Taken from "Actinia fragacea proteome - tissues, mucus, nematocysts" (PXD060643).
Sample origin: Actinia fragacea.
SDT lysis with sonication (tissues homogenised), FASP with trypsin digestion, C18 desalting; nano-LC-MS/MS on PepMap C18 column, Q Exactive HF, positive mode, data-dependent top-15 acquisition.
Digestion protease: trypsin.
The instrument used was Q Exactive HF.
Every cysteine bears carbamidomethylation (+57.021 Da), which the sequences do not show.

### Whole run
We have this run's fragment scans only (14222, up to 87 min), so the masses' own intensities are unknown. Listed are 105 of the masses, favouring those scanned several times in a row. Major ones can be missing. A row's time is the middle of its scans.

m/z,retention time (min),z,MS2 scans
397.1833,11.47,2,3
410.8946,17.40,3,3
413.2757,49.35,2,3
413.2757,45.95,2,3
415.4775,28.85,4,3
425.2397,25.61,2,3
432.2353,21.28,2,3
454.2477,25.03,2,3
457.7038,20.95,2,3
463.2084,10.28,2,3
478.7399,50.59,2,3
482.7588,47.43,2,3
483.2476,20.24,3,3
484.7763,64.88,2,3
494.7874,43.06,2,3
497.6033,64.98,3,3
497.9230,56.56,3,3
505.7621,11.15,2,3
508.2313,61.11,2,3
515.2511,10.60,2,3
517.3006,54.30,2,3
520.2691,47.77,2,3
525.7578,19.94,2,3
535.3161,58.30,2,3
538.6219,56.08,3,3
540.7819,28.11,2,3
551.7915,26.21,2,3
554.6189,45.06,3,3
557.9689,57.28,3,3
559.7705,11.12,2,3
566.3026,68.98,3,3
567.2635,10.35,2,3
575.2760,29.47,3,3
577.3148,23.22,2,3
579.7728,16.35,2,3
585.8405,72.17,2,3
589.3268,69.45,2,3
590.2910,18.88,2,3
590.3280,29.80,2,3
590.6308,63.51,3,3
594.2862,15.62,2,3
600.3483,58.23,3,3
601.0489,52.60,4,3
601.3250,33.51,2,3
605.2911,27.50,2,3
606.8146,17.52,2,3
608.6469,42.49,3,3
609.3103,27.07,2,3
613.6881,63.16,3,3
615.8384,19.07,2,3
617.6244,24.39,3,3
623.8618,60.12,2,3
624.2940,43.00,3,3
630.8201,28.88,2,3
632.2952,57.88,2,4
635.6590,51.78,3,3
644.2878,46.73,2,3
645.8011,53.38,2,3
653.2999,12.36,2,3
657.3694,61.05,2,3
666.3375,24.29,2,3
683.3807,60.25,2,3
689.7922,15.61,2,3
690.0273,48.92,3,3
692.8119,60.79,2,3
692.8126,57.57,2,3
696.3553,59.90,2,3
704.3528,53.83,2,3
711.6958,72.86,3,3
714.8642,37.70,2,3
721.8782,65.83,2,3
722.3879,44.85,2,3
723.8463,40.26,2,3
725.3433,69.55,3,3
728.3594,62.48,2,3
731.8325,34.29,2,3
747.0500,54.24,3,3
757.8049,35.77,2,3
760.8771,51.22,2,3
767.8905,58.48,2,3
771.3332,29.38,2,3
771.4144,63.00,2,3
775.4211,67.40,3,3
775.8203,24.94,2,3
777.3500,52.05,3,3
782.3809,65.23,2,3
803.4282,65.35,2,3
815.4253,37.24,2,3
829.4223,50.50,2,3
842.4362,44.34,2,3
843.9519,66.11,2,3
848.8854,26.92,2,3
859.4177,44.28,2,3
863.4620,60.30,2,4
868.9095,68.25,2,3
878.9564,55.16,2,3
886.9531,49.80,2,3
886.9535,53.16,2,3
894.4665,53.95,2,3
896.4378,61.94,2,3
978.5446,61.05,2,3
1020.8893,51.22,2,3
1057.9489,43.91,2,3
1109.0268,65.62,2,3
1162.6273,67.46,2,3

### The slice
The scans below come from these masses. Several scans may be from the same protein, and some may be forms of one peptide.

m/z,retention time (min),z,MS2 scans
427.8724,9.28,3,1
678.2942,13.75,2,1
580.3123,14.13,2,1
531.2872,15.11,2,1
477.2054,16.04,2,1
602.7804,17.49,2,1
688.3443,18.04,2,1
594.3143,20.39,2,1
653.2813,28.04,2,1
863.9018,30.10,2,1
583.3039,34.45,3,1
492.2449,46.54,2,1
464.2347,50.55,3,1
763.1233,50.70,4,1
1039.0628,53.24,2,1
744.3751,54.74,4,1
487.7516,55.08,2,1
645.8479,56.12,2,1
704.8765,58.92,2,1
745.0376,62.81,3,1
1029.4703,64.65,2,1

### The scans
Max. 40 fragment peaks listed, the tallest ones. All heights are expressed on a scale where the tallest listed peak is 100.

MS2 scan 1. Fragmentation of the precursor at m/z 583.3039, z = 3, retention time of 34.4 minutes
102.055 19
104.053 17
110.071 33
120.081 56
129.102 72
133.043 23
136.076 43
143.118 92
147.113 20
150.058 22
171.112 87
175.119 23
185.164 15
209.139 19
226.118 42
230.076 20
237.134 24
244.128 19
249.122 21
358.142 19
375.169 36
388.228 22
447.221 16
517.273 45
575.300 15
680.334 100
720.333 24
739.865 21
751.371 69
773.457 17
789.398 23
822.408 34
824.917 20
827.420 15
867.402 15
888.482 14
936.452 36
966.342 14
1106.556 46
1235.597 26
Best match: VAVDKEGLNAAYENVR
Certainty: near certain, 99%
Fragment ions: y1 = 175.119 | y3 = 388.228 | y4 = 517.273 | y5 = 680.334 | y6 = 751.371 | y7 = 822.408 | y8 = 936.452 | y10 = 1106.556 | y11 = 1235.597 | y13^2 = 739.865 | y14^2 = 789.398 | y15^2 = 824.917 | b2 = 171.112 | a2 = 143.118 | int DK = 244.128 | imm(E) = 102.055 | imm(Y) = 136.076

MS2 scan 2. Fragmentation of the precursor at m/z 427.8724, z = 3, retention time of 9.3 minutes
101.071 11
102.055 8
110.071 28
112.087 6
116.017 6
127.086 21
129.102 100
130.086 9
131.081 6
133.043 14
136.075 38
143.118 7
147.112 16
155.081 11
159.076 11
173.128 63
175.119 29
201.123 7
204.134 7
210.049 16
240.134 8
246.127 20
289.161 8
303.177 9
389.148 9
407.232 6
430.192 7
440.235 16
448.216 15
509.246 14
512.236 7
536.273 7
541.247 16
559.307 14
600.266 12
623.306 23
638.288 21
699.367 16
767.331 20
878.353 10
Best match: TVGEKEEGYGGR
Certainty: near certain, 99%
Fragment ions: y1 = 175.119 | y3 = 289.161 | y5 = 509.246 | y6 = 638.288 | y7 = 767.331 | y8^2 = 448.216 | y10^2 = 541.247 | b2 = 201.123 | b3-H2O = 240.134 | a2 = 173.128 | imm(E) = 102.055 | imm(R-NH3) = 112.087 | imm(Y) = 136.075

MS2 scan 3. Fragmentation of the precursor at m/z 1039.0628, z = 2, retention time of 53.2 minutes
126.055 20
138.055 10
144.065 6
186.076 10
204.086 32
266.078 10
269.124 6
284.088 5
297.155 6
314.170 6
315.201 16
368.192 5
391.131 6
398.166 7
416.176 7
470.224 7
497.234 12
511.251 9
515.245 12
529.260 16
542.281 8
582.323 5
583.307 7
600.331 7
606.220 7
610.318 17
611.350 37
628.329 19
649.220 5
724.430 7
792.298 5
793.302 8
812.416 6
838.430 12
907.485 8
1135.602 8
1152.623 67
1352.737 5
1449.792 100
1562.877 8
Best match: VGGTAELPTVPTTELPAQPAK
Certainty: very likely, 90%
Fragment ions: y3 = 315.201 | y6 = 611.350 | y7 = 724.430 | y11 = 1152.623 | y13 = 1352.737 | y14 = 1449.792 | y15 = 1562.877 | b6 = 515.245 | b7 = 628.329 | y11-NH3 = 1135.602 | b4-H2O = 297.155 | b5-H2O = 368.192 | b6-H2O = 497.234 | b7-H2O = 610.318 | b10-H2O = 907.485 | a7 = 600.331 | int AEL = 314.170 | int PTTEL = 542.281

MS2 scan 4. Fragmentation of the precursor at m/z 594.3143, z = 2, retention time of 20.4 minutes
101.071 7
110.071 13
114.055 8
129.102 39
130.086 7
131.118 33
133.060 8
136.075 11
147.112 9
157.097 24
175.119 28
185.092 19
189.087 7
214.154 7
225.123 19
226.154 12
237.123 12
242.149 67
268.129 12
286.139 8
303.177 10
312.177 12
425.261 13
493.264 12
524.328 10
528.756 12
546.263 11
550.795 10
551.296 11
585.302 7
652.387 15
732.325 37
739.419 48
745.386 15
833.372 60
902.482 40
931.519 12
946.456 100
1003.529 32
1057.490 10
Best match: SPTYSQVIHR
Certainty: near certain, 99%
Fragment ions: y1 = 175.119 | y2 = 312.177 | y3 = 425.261 | y4 = 524.328 | y5 = 652.387 | y6 = 739.419 | y7 = 902.482 | y8 = 1003.529 | y9^2 = 550.795 | b2 = 185.092 | b3 = 286.139 | y8-H2O^2 = 493.264 | b3-H2O = 268.129 | a2 = 157.097 | prec-H2O^2 = 585.302 | imm(Q) = 101.071 | imm(H) = 110.071 | imm(Y) = 136.075 | y9^2 isotope = 551.296

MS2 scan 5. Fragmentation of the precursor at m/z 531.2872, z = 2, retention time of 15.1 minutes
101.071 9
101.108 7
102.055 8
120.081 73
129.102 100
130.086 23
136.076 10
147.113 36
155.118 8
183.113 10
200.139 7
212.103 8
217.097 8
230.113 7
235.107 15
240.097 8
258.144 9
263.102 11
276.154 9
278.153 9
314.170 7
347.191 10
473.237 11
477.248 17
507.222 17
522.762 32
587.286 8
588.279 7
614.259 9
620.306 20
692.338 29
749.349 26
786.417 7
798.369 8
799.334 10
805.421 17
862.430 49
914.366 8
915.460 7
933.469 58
Best match: KALELCAEK
Certainty: near certain, 99%
Fragment ions: y1 = 147.113 | y2 = 276.154 | y3 = 347.191 | y4 = 507.222 | y5 = 620.306 | y6 = 749.349 | y7 = 862.430 | y8 = 933.469 | b2 = 200.139 | b7 = 786.417 | b8 = 915.460 | y1-H2O = 129.102 | y1-NH3 = 130.086 | y2-H2O = 258.144 | b2-NH3 = 183.113 | a1 = 101.108 | int ALE = 314.170 | imm(E) = 102.055

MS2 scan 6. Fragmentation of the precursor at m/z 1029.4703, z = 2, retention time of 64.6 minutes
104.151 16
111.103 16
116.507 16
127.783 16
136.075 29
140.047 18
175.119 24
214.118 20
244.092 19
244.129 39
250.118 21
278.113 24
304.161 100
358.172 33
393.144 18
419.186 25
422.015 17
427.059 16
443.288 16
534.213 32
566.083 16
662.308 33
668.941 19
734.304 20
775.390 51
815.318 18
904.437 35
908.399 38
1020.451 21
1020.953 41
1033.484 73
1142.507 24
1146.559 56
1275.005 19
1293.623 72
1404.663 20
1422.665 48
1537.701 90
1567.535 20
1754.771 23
Best match: SGVNYDEFLEELKDDER
Certainty: near certain, 99%
Fragment ions: y1 = 175.119 | y2 = 304.161 | y3 = 419.186 | y4 = 534.213 | y5 = 662.308 | y6 = 775.390 | y7 = 904.437 | y8 = 1033.484 | y9 = 1146.559 | y10 = 1293.623 | y11 = 1422.665 | y12 = 1537.701 | b3 = 244.129 | b4 = 358.172 | b15 = 1754.771 | y11-H2O = 1404.663 | prec-H2O^2 = 1020.451 | prec-NH3^2 = 1020.953 | int VN = 214.118 | int NY-CO = 250.118 | int NY = 278.113 | imm(Y) = 136.075

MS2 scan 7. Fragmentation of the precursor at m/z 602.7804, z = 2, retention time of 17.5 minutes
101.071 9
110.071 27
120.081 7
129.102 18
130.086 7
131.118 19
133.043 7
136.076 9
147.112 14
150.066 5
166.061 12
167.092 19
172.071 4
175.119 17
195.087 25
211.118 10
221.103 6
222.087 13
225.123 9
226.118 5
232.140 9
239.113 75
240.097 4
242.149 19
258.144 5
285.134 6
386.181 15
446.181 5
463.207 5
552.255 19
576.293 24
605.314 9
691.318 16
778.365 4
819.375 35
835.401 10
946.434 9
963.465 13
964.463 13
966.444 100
Best match: THFQDLCQR
Certainty: near certain, 99%
Fragment ions: y1 = 175.119 | y3 = 463.207 | y4 = 576.293 | y5 = 691.318 | y6 = 819.375 | y7 = 966.444 | y8^2 = 552.255 | b2 = 239.113 | b3 = 386.181 | y3-NH3 = 446.181 | b2-H2O = 221.103 | a2 = 211.118 | int HF = 285.134 | imm(Q) = 101.071 | imm(H) = 110.071 | imm(F) = 120.081 | imm(C(cam)) = 133.043

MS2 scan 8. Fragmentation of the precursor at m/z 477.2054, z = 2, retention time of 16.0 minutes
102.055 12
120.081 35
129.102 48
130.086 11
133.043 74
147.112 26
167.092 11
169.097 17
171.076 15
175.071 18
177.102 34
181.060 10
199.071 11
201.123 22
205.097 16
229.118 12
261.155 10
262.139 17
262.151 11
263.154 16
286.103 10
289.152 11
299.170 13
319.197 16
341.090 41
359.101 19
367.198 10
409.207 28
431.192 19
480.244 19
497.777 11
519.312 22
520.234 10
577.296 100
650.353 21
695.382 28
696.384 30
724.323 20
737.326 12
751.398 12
Best match: ESCPAFDK
Certainty: near certain, 99%
Fragment ions: y1 = 147.112 | y2 = 262.139 | y3 = 409.207 | y4 = 480.244 | y5 = 577.296 | y5^2 = 289.152 | y6 = 737.326 | y1-H2O = 129.102 | y1-NH3 = 130.086 | b2-H2O = 199.071 | b3-H2O = 359.101 | a1 = 102.055 | int PAFD = 431.192 | imm(F) = 120.081 | imm(C(cam)) = 133.043
Probable co-eluting peptide: DSTMTVTAK (2+), giving y3 = 319.197 | y5 = 519.312 | y6 = 650.353 | y7 = 751.398

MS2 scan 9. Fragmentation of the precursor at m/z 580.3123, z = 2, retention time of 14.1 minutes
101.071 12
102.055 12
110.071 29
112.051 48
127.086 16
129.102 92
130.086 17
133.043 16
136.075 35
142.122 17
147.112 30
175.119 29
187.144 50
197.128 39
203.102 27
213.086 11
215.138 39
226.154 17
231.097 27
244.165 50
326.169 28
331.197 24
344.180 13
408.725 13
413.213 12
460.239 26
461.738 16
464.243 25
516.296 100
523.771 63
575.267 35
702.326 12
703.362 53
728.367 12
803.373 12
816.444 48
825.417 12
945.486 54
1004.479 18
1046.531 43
Best match: ITELKDESPK
Certainty: near certain, 99%
Fragment ions: y1 = 147.112 | y2 = 244.165 | y3 = 331.197 | y4 = 460.239 | y5 = 575.267 | y6 = 703.362 | y7 = 816.444 | y7^2 = 408.725 | y8 = 945.486 | y9 = 1046.531 | y9^2 = 523.771 | b2 = 215.138 | b3 = 344.180 | y1-H2O = 129.102 | y1-NH3 = 130.086 | y2-H2O = 226.154 | y8-H2O^2 = 464.243 | b2-H2O = 197.128 | b3-H2O = 326.169 | a2 = 187.144 | int TE-CO = 203.102 | int TE-H2O = 213.086 | int TE = 231.097 | imm(E) = 102.055

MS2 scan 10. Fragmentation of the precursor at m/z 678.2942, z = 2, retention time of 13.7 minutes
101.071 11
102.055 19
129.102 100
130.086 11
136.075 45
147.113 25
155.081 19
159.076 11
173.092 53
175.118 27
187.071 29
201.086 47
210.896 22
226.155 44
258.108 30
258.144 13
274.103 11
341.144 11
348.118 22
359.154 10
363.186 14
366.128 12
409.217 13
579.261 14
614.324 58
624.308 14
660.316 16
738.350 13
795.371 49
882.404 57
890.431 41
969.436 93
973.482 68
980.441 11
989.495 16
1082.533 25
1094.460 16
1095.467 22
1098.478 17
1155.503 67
Best match: AEGESSGNNTFSR
Certainty: near certain, 99%
Fragment ions: y1 = 175.118 | y3 = 409.217 | y5 = 624.308 | y6 = 738.350 | y7 = 795.371 | y8 = 882.404 | y9 = 969.436 | y10 = 1098.478 | y11 = 1155.503 | b2 = 201.086 | b3 = 258.108 | a2 = 173.092 | int EG-CO = 159.076 | int EG = 187.071 | int GES = 274.103 | imm(E) = 102.055

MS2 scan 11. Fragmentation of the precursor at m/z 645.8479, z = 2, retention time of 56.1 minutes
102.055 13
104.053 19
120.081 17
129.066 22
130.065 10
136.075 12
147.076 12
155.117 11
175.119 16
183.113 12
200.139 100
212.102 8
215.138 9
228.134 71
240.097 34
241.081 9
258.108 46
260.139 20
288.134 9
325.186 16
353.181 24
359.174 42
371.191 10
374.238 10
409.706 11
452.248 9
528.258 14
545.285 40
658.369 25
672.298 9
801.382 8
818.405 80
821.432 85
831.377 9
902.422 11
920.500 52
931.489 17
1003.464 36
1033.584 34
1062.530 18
Best match: EQIVYLPCIR
Certainty: near certain, 99%
Fragment ions: y1 = 175.119 | y4 = 545.285 | y5 = 658.369 | y6 = 821.432 | y7 = 920.500 | y8 = 1033.584 | b2 = 258.108 | b3 = 371.191 | y4-NH3 = 528.258 | b2-H2O = 240.097 | b2-NH3 = 241.081 | b3-H2O = 353.181 | b4-H2O = 452.248 | a1 = 102.055 | imm(Y) = 136.075

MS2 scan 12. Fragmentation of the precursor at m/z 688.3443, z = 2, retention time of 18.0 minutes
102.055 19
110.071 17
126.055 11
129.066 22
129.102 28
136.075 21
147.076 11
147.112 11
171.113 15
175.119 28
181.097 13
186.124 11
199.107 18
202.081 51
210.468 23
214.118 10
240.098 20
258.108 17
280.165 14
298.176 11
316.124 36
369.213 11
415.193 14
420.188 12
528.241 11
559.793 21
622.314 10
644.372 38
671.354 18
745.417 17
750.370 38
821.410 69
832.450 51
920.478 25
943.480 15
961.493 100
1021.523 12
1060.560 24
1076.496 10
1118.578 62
Best match: EQPTVAGATSTASR
Certainty: near certain, 99%
Fragment ions: y1 = 175.119 | y6 = 622.314 | y8 = 750.370 | y9 = 821.410 | y10 = 920.478 | y11 = 1021.523 | y12 = 1118.578 | y12^2 = 559.793 | b2 = 258.108 | b2-H2O = 240.098 | a1 = 102.055 | int PTV-H2O = 280.165 | int PTV = 298.176 | int PTVA = 369.213

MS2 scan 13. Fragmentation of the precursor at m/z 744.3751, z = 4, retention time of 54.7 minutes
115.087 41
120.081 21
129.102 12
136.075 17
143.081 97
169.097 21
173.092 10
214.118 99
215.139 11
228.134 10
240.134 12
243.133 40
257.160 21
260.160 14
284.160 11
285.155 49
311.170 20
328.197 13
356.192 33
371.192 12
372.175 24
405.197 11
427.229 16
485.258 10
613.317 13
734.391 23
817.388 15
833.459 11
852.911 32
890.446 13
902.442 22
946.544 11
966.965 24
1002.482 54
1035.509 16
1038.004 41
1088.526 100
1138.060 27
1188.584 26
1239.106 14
Best match: no peptide assigned

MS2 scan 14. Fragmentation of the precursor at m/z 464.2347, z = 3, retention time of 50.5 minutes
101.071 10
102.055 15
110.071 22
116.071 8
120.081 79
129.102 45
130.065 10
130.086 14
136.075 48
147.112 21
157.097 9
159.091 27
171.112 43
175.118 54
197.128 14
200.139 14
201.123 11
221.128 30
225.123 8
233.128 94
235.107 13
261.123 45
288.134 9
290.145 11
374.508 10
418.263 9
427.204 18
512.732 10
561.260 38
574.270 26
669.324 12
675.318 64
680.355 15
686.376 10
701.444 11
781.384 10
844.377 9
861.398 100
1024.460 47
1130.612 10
Best match: LGVPYWTFHDR
Certainty: near certain, 99%
Fragment ions: y1 = 175.118 | y2 = 290.145 | y3 = 427.204 | y4 = 574.270 | y5 = 675.318 | y6 = 861.398 | y7 = 1024.460 | y7^2 = 512.732 | y8^2 = 561.260 | y8^3 = 374.508 | b2 = 171.112 | y6-NH3 = 844.377 | int GV-CO = 129.102 | int GV = 157.097 | int VP = 197.128 | int PY-CO = 233.128 | int PY = 261.123 | int WT = 288.134 | imm(H) = 110.071 | imm(F) = 120.081 | imm(Y) = 136.075 | imm(W) = 159.091

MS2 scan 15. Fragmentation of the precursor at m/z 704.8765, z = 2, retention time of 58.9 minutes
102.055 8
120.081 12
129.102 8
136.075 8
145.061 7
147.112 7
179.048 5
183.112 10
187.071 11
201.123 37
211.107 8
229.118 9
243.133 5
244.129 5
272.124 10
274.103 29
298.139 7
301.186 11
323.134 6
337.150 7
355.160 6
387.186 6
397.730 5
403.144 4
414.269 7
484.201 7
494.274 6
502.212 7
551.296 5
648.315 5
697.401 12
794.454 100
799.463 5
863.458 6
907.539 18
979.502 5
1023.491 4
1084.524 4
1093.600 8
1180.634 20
Best match: EVSGELPPWLGPK
Certainty: near certain, 99%
Fragment ions: y1 = 147.112 | y3 = 301.186 | y4 = 414.269 | y6 = 697.401 | y7 = 794.454 | y7^2 = 397.730 | y8 = 907.539 | y10 = 1093.600 | y11 = 1180.634 | b2 = 229.118 | b5 = 502.212 | y1-H2O = 129.102 | b2-H2O = 211.107 | b3-H2O = 298.139 | b4-H2O = 355.160 | b5-H2O = 484.201 | a1 = 102.055 | a2 = 201.123 | int SG = 145.061 | int GE = 187.071 | int EL = 243.133 | int VSG = 244.129 | int SGE = 274.103 | int SGEL = 387.186 | int LPPW = 494.274 | int PPWLG = 551.296

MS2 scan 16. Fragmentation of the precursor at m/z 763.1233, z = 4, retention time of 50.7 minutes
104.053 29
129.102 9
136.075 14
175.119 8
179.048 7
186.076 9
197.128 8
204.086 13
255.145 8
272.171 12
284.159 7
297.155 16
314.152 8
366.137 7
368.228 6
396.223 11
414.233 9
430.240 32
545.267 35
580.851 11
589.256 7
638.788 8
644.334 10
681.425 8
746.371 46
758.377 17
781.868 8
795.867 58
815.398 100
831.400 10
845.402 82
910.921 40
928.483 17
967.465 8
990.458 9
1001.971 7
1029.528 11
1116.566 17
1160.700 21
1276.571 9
Best match: AGVSVPHTTHCLGSGEVMISTLGNVDGTPR
Certainty: very likely, 90%
Fragment ions: y1 = 175.119 | y2 = 272.171 | y4 = 430.240 | y5 = 545.267 | y6 = 644.334 | y7 = 758.377 | y8 = 815.398 | y9 = 928.483 | y10 = 1029.528 | y11 = 1116.566 | b5 = 414.233 | b16^2 = 795.867 | b17^2 = 845.402 | b18^2 = 910.921 | b19^2 = 967.465 | y2-NH3 = 255.145 | b4-H2O = 297.155 | b5-H2O = 396.223 | b20-H2O^2 = 1001.971 | int VP = 197.128 | int SVP = 284.159 | imm(M) = 104.053

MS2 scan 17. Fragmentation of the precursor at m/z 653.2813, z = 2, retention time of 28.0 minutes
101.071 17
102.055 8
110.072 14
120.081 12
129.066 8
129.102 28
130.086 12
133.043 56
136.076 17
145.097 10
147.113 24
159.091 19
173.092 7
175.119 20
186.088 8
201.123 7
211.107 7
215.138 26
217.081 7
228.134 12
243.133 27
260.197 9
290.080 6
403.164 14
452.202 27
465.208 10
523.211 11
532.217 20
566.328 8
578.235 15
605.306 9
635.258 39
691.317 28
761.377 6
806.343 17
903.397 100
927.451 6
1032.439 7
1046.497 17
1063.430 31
Best match: LECPDLNCER
Certainty: near certain, 99%
Fragment ions: y1 = 175.119 | y4 = 578.235 | y5 = 691.317 | y6 = 806.343 | y7 = 903.397 | y7^2 = 452.202 | y8 = 1063.430 | y8^2 = 532.217 | b2 = 243.133 | b3 = 403.164 | y8-H2O^2 = 523.211 | a2 = 215.138 | int LN = 228.134 | int EC = 290.080 | imm(E) = 102.055 | imm(C(cam)) = 133.043

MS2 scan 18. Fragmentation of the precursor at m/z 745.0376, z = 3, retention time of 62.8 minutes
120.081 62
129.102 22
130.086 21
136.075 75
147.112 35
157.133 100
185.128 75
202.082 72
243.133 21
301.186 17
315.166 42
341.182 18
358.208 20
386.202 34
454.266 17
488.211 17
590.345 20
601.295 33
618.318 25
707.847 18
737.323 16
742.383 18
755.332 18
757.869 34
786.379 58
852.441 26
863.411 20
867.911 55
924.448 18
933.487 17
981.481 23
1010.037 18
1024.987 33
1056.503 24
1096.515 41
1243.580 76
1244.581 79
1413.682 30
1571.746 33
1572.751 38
Best match: IASNLYGTGIFDEFDKESVK
Certainty: near certain, 99%
Fragment ions: y1 = 147.112 | y5 = 590.345 | y7 = 852.441 | y8 = 981.481 | y9 = 1096.515 | y10 = 1243.580 | y12 = 1413.682 | y13^2 = 757.869 | y14 = 1571.746 | y14^2 = 786.379 | y15^2 = 867.911 | y16^2 = 924.448 | y18^2 = 1024.987 | b2 = 185.128 | b4 = 386.202 | y1-H2O = 129.102 | y1-NH3 = 130.086 | a2 = 157.133 | a4 = 358.208 | int SN = 202.082 | int SNL = 315.166 | imm(F) = 120.081 | imm(Y) = 136.075 | y10 isotope = 1244.581 | y14 isotope = 1572.751

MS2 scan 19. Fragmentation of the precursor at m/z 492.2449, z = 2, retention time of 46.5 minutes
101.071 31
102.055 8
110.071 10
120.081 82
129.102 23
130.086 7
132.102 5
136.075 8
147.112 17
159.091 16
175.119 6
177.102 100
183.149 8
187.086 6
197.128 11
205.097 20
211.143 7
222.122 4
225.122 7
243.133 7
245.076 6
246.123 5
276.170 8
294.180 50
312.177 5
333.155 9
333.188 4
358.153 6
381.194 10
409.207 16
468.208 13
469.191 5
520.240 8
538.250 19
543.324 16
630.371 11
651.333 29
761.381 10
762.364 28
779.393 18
Best match: GFQLEDFK
Certainty: near certain, 99%
Fragment ions: y1 = 147.112 | y2 = 294.180 | y3 = 409.207 | y4 = 538.250 | y5 = 651.333 | y6 = 779.393 | b2 = 205.097 | b3 = 333.155 | y1-H2O = 129.102 | y1-NH3 = 130.086 | y2-H2O = 276.170 | y4-H2O = 520.240 | y6-H2O = 761.381 | y6-NH3 = 762.364 | y6-H2O^2 = 381.194 | b2-H2O = 187.086 | a2 = 177.102 | int LE-H2O = 225.122 | int LE = 243.133 | int ED = 245.076 | imm(Q) = 101.071 | imm(E) = 102.055 | imm(F) = 120.081

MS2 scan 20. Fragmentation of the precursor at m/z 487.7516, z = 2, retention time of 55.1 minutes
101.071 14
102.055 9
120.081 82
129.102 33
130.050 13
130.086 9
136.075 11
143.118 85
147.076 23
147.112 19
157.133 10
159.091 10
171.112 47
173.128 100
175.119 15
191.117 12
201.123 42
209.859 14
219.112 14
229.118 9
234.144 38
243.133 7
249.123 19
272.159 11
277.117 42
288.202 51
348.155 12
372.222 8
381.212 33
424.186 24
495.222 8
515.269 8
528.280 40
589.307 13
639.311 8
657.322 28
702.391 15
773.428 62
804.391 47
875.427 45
Best match: VAFEFFSK
Certainty: near certain, 99%
Fragment ions: y1 = 147.112 | y2 = 234.144 | y3 = 381.212 | y4 = 528.280 | y5 = 657.322 | y6 = 804.391 | y7 = 875.427 | b2 = 171.112 | y1-H2O = 129.102 | y1-NH3 = 130.086 | y5-H2O = 639.311 | a2 = 143.118 | int AF-CO = 191.117 | int AF = 219.112 | int FE-CO = 249.123 | int FE = 277.117 | int AFE = 348.155 | int FEF = 424.186 | int AFEF = 495.222 | imm(E) = 102.055 | imm(F) = 120.081

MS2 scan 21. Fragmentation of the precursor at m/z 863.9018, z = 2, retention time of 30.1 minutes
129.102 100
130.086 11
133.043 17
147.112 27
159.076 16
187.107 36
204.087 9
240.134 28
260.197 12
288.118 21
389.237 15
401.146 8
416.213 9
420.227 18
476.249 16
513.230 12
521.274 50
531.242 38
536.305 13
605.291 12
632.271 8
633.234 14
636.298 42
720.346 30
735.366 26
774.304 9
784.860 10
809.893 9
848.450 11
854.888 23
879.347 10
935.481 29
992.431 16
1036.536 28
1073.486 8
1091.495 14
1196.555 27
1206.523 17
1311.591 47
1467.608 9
Best match: TGEKDCTSLVDTCLK
Certainty: near certain, 99%
Fragment ions: y1 = 147.112 | y2 = 260.197 | y3 = 420.227 | y4 = 521.274 | y5 = 636.298 | y6 = 735.366 | y7 = 848.450 | y8 = 935.481 | y9 = 1036.536 | y10 = 1196.555 | y11 = 1311.591 | y12^2 = 720.346 | y13^2 = 784.860 | b2 = 159.076 | b3 = 288.118 | b4 = 416.213 | b5 = 531.242 | b8 = 879.347 | b9 = 992.431 | b10 = 1091.495 | b11 = 1206.523 | b13 = 1467.608 | y1-H2O = 129.102 | y1-NH3 = 130.086 | b5-H2O = 513.230 | b7-H2O = 774.304 | b10-H2O = 1073.486 | prec-H2O^2 = 854.888 | imm(C(cam)) = 133.043

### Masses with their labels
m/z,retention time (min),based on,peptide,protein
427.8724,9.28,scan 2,TVGEKEEGYGGR,Pumilio homolog 2-like (A0A6P8IIG6)
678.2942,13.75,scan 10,AEGESSGNNTFSR,Pumilio homolog 2-like (A0A6P8IIG6)
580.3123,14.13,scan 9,ITELKDESPK,Uncharacterized protein LOC116293536 (A0A6P8HW66)
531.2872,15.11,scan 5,KALELCAEK,Tubulin polymerization-promoting protein family member 2-like (A0A6P8I5G1)
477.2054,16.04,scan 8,ESCPAFDK,heme oxygenase (biliverdin-producing) (A0A6P8I4I4)
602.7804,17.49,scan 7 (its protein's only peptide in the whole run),THFQDLCQR,Uncharacterized protein LOC116289798 (A0A6P8HAH1) (rests on one peptide)
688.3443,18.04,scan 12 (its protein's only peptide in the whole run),EQPTVAGATSTASR,Plexin domain-containing protein 1-like isoform X1 (A0A6P8HND1) (rests on one peptide)
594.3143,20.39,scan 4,SPTYSQVIHR,Methanethiol oxidase (A0A6P8IIG1)
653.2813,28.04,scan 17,LECPDLNCER,Uncharacterized protein LOC116293536 (A0A6P8HW66)
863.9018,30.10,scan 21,TGEKDCTSLVDTCLK,CD59 glycoprotein-like (A0A6P8HMV9)
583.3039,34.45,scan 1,VAVDKEGLNAAYENVR,Coactosin-like protein (A0A6P8HC14)
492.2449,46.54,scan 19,GFQLEDFK,Methanethiol oxidase (A0A6P8IIG1)
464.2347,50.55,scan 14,LGVPYWTFHDR,Xylose isomerase (A0A6P8HMK7)
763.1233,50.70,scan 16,AGVSVPHTTHCLGSGEVMISTLGNVDGTPR,Methanethiol oxidase (A0A6P8IIG1)
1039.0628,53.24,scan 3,VGGTAELPTVPTTELPAQPAK,Charged multivesicular body protein 4b-like (A0A6P8IEC3)
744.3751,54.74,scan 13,unknown,-
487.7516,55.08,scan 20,VAFEFFSK,Xylose isomerase (A0A6P8HMK7)
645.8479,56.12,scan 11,EQIVYLPCIR,Methanethiol oxidase (A0A6P8IIG1)
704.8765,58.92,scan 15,EVSGELPPWLGPK,Uncharacterized protein LOC116303982 (A0A6P8IRA4)
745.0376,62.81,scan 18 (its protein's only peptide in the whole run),IASNLYGTGIFDEFDKESVK,Caspase-3-like isoform X1 (A0A6P8IR53) (rests on one peptide)
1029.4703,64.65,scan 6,SGVNYDEFLEELKDDER,Coactosin-like protein (A0A6P8HC14)

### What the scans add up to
- Scans 1 and 6: 2 peptides of Coactosin-like protein (LOC116289870, A0A6P8HC14, Actinia tenebrosa). These scans cover residues 2-17 and 41-57 of its 142 residues.
- Scans 2 and 10: 2 peptides of Pumilio homolog 2-like (LOC116301530, A0A6P8IIG6, Actinia tenebrosa). These scans cover residues 71-82 and 283-295 of its 1155 residues.
- Scans 4, 11, 16 and 19: 4 peptides of Methanethiol oxidase (LOC116301526, A0A6P8IIG1, Actinia tenebrosa). These scans cover residues 32-41, 61-70, 139-168 and 221-228 of its 480 residues.
- Scans 9 and 17: 2 peptides of Uncharacterized protein LOC116293536 (LOC116293536, A0A6P8HW66, Actinia tenebrosa). These scans cover residues 401-410 and 853-862 of its 1703 residues.
- Scans 14 and 20: 2 peptides of Xylose isomerase (LOC116290900, A0A6P8HMK7, Actinia tenebrosa). These scans cover residues 105-123 of its 456 residues.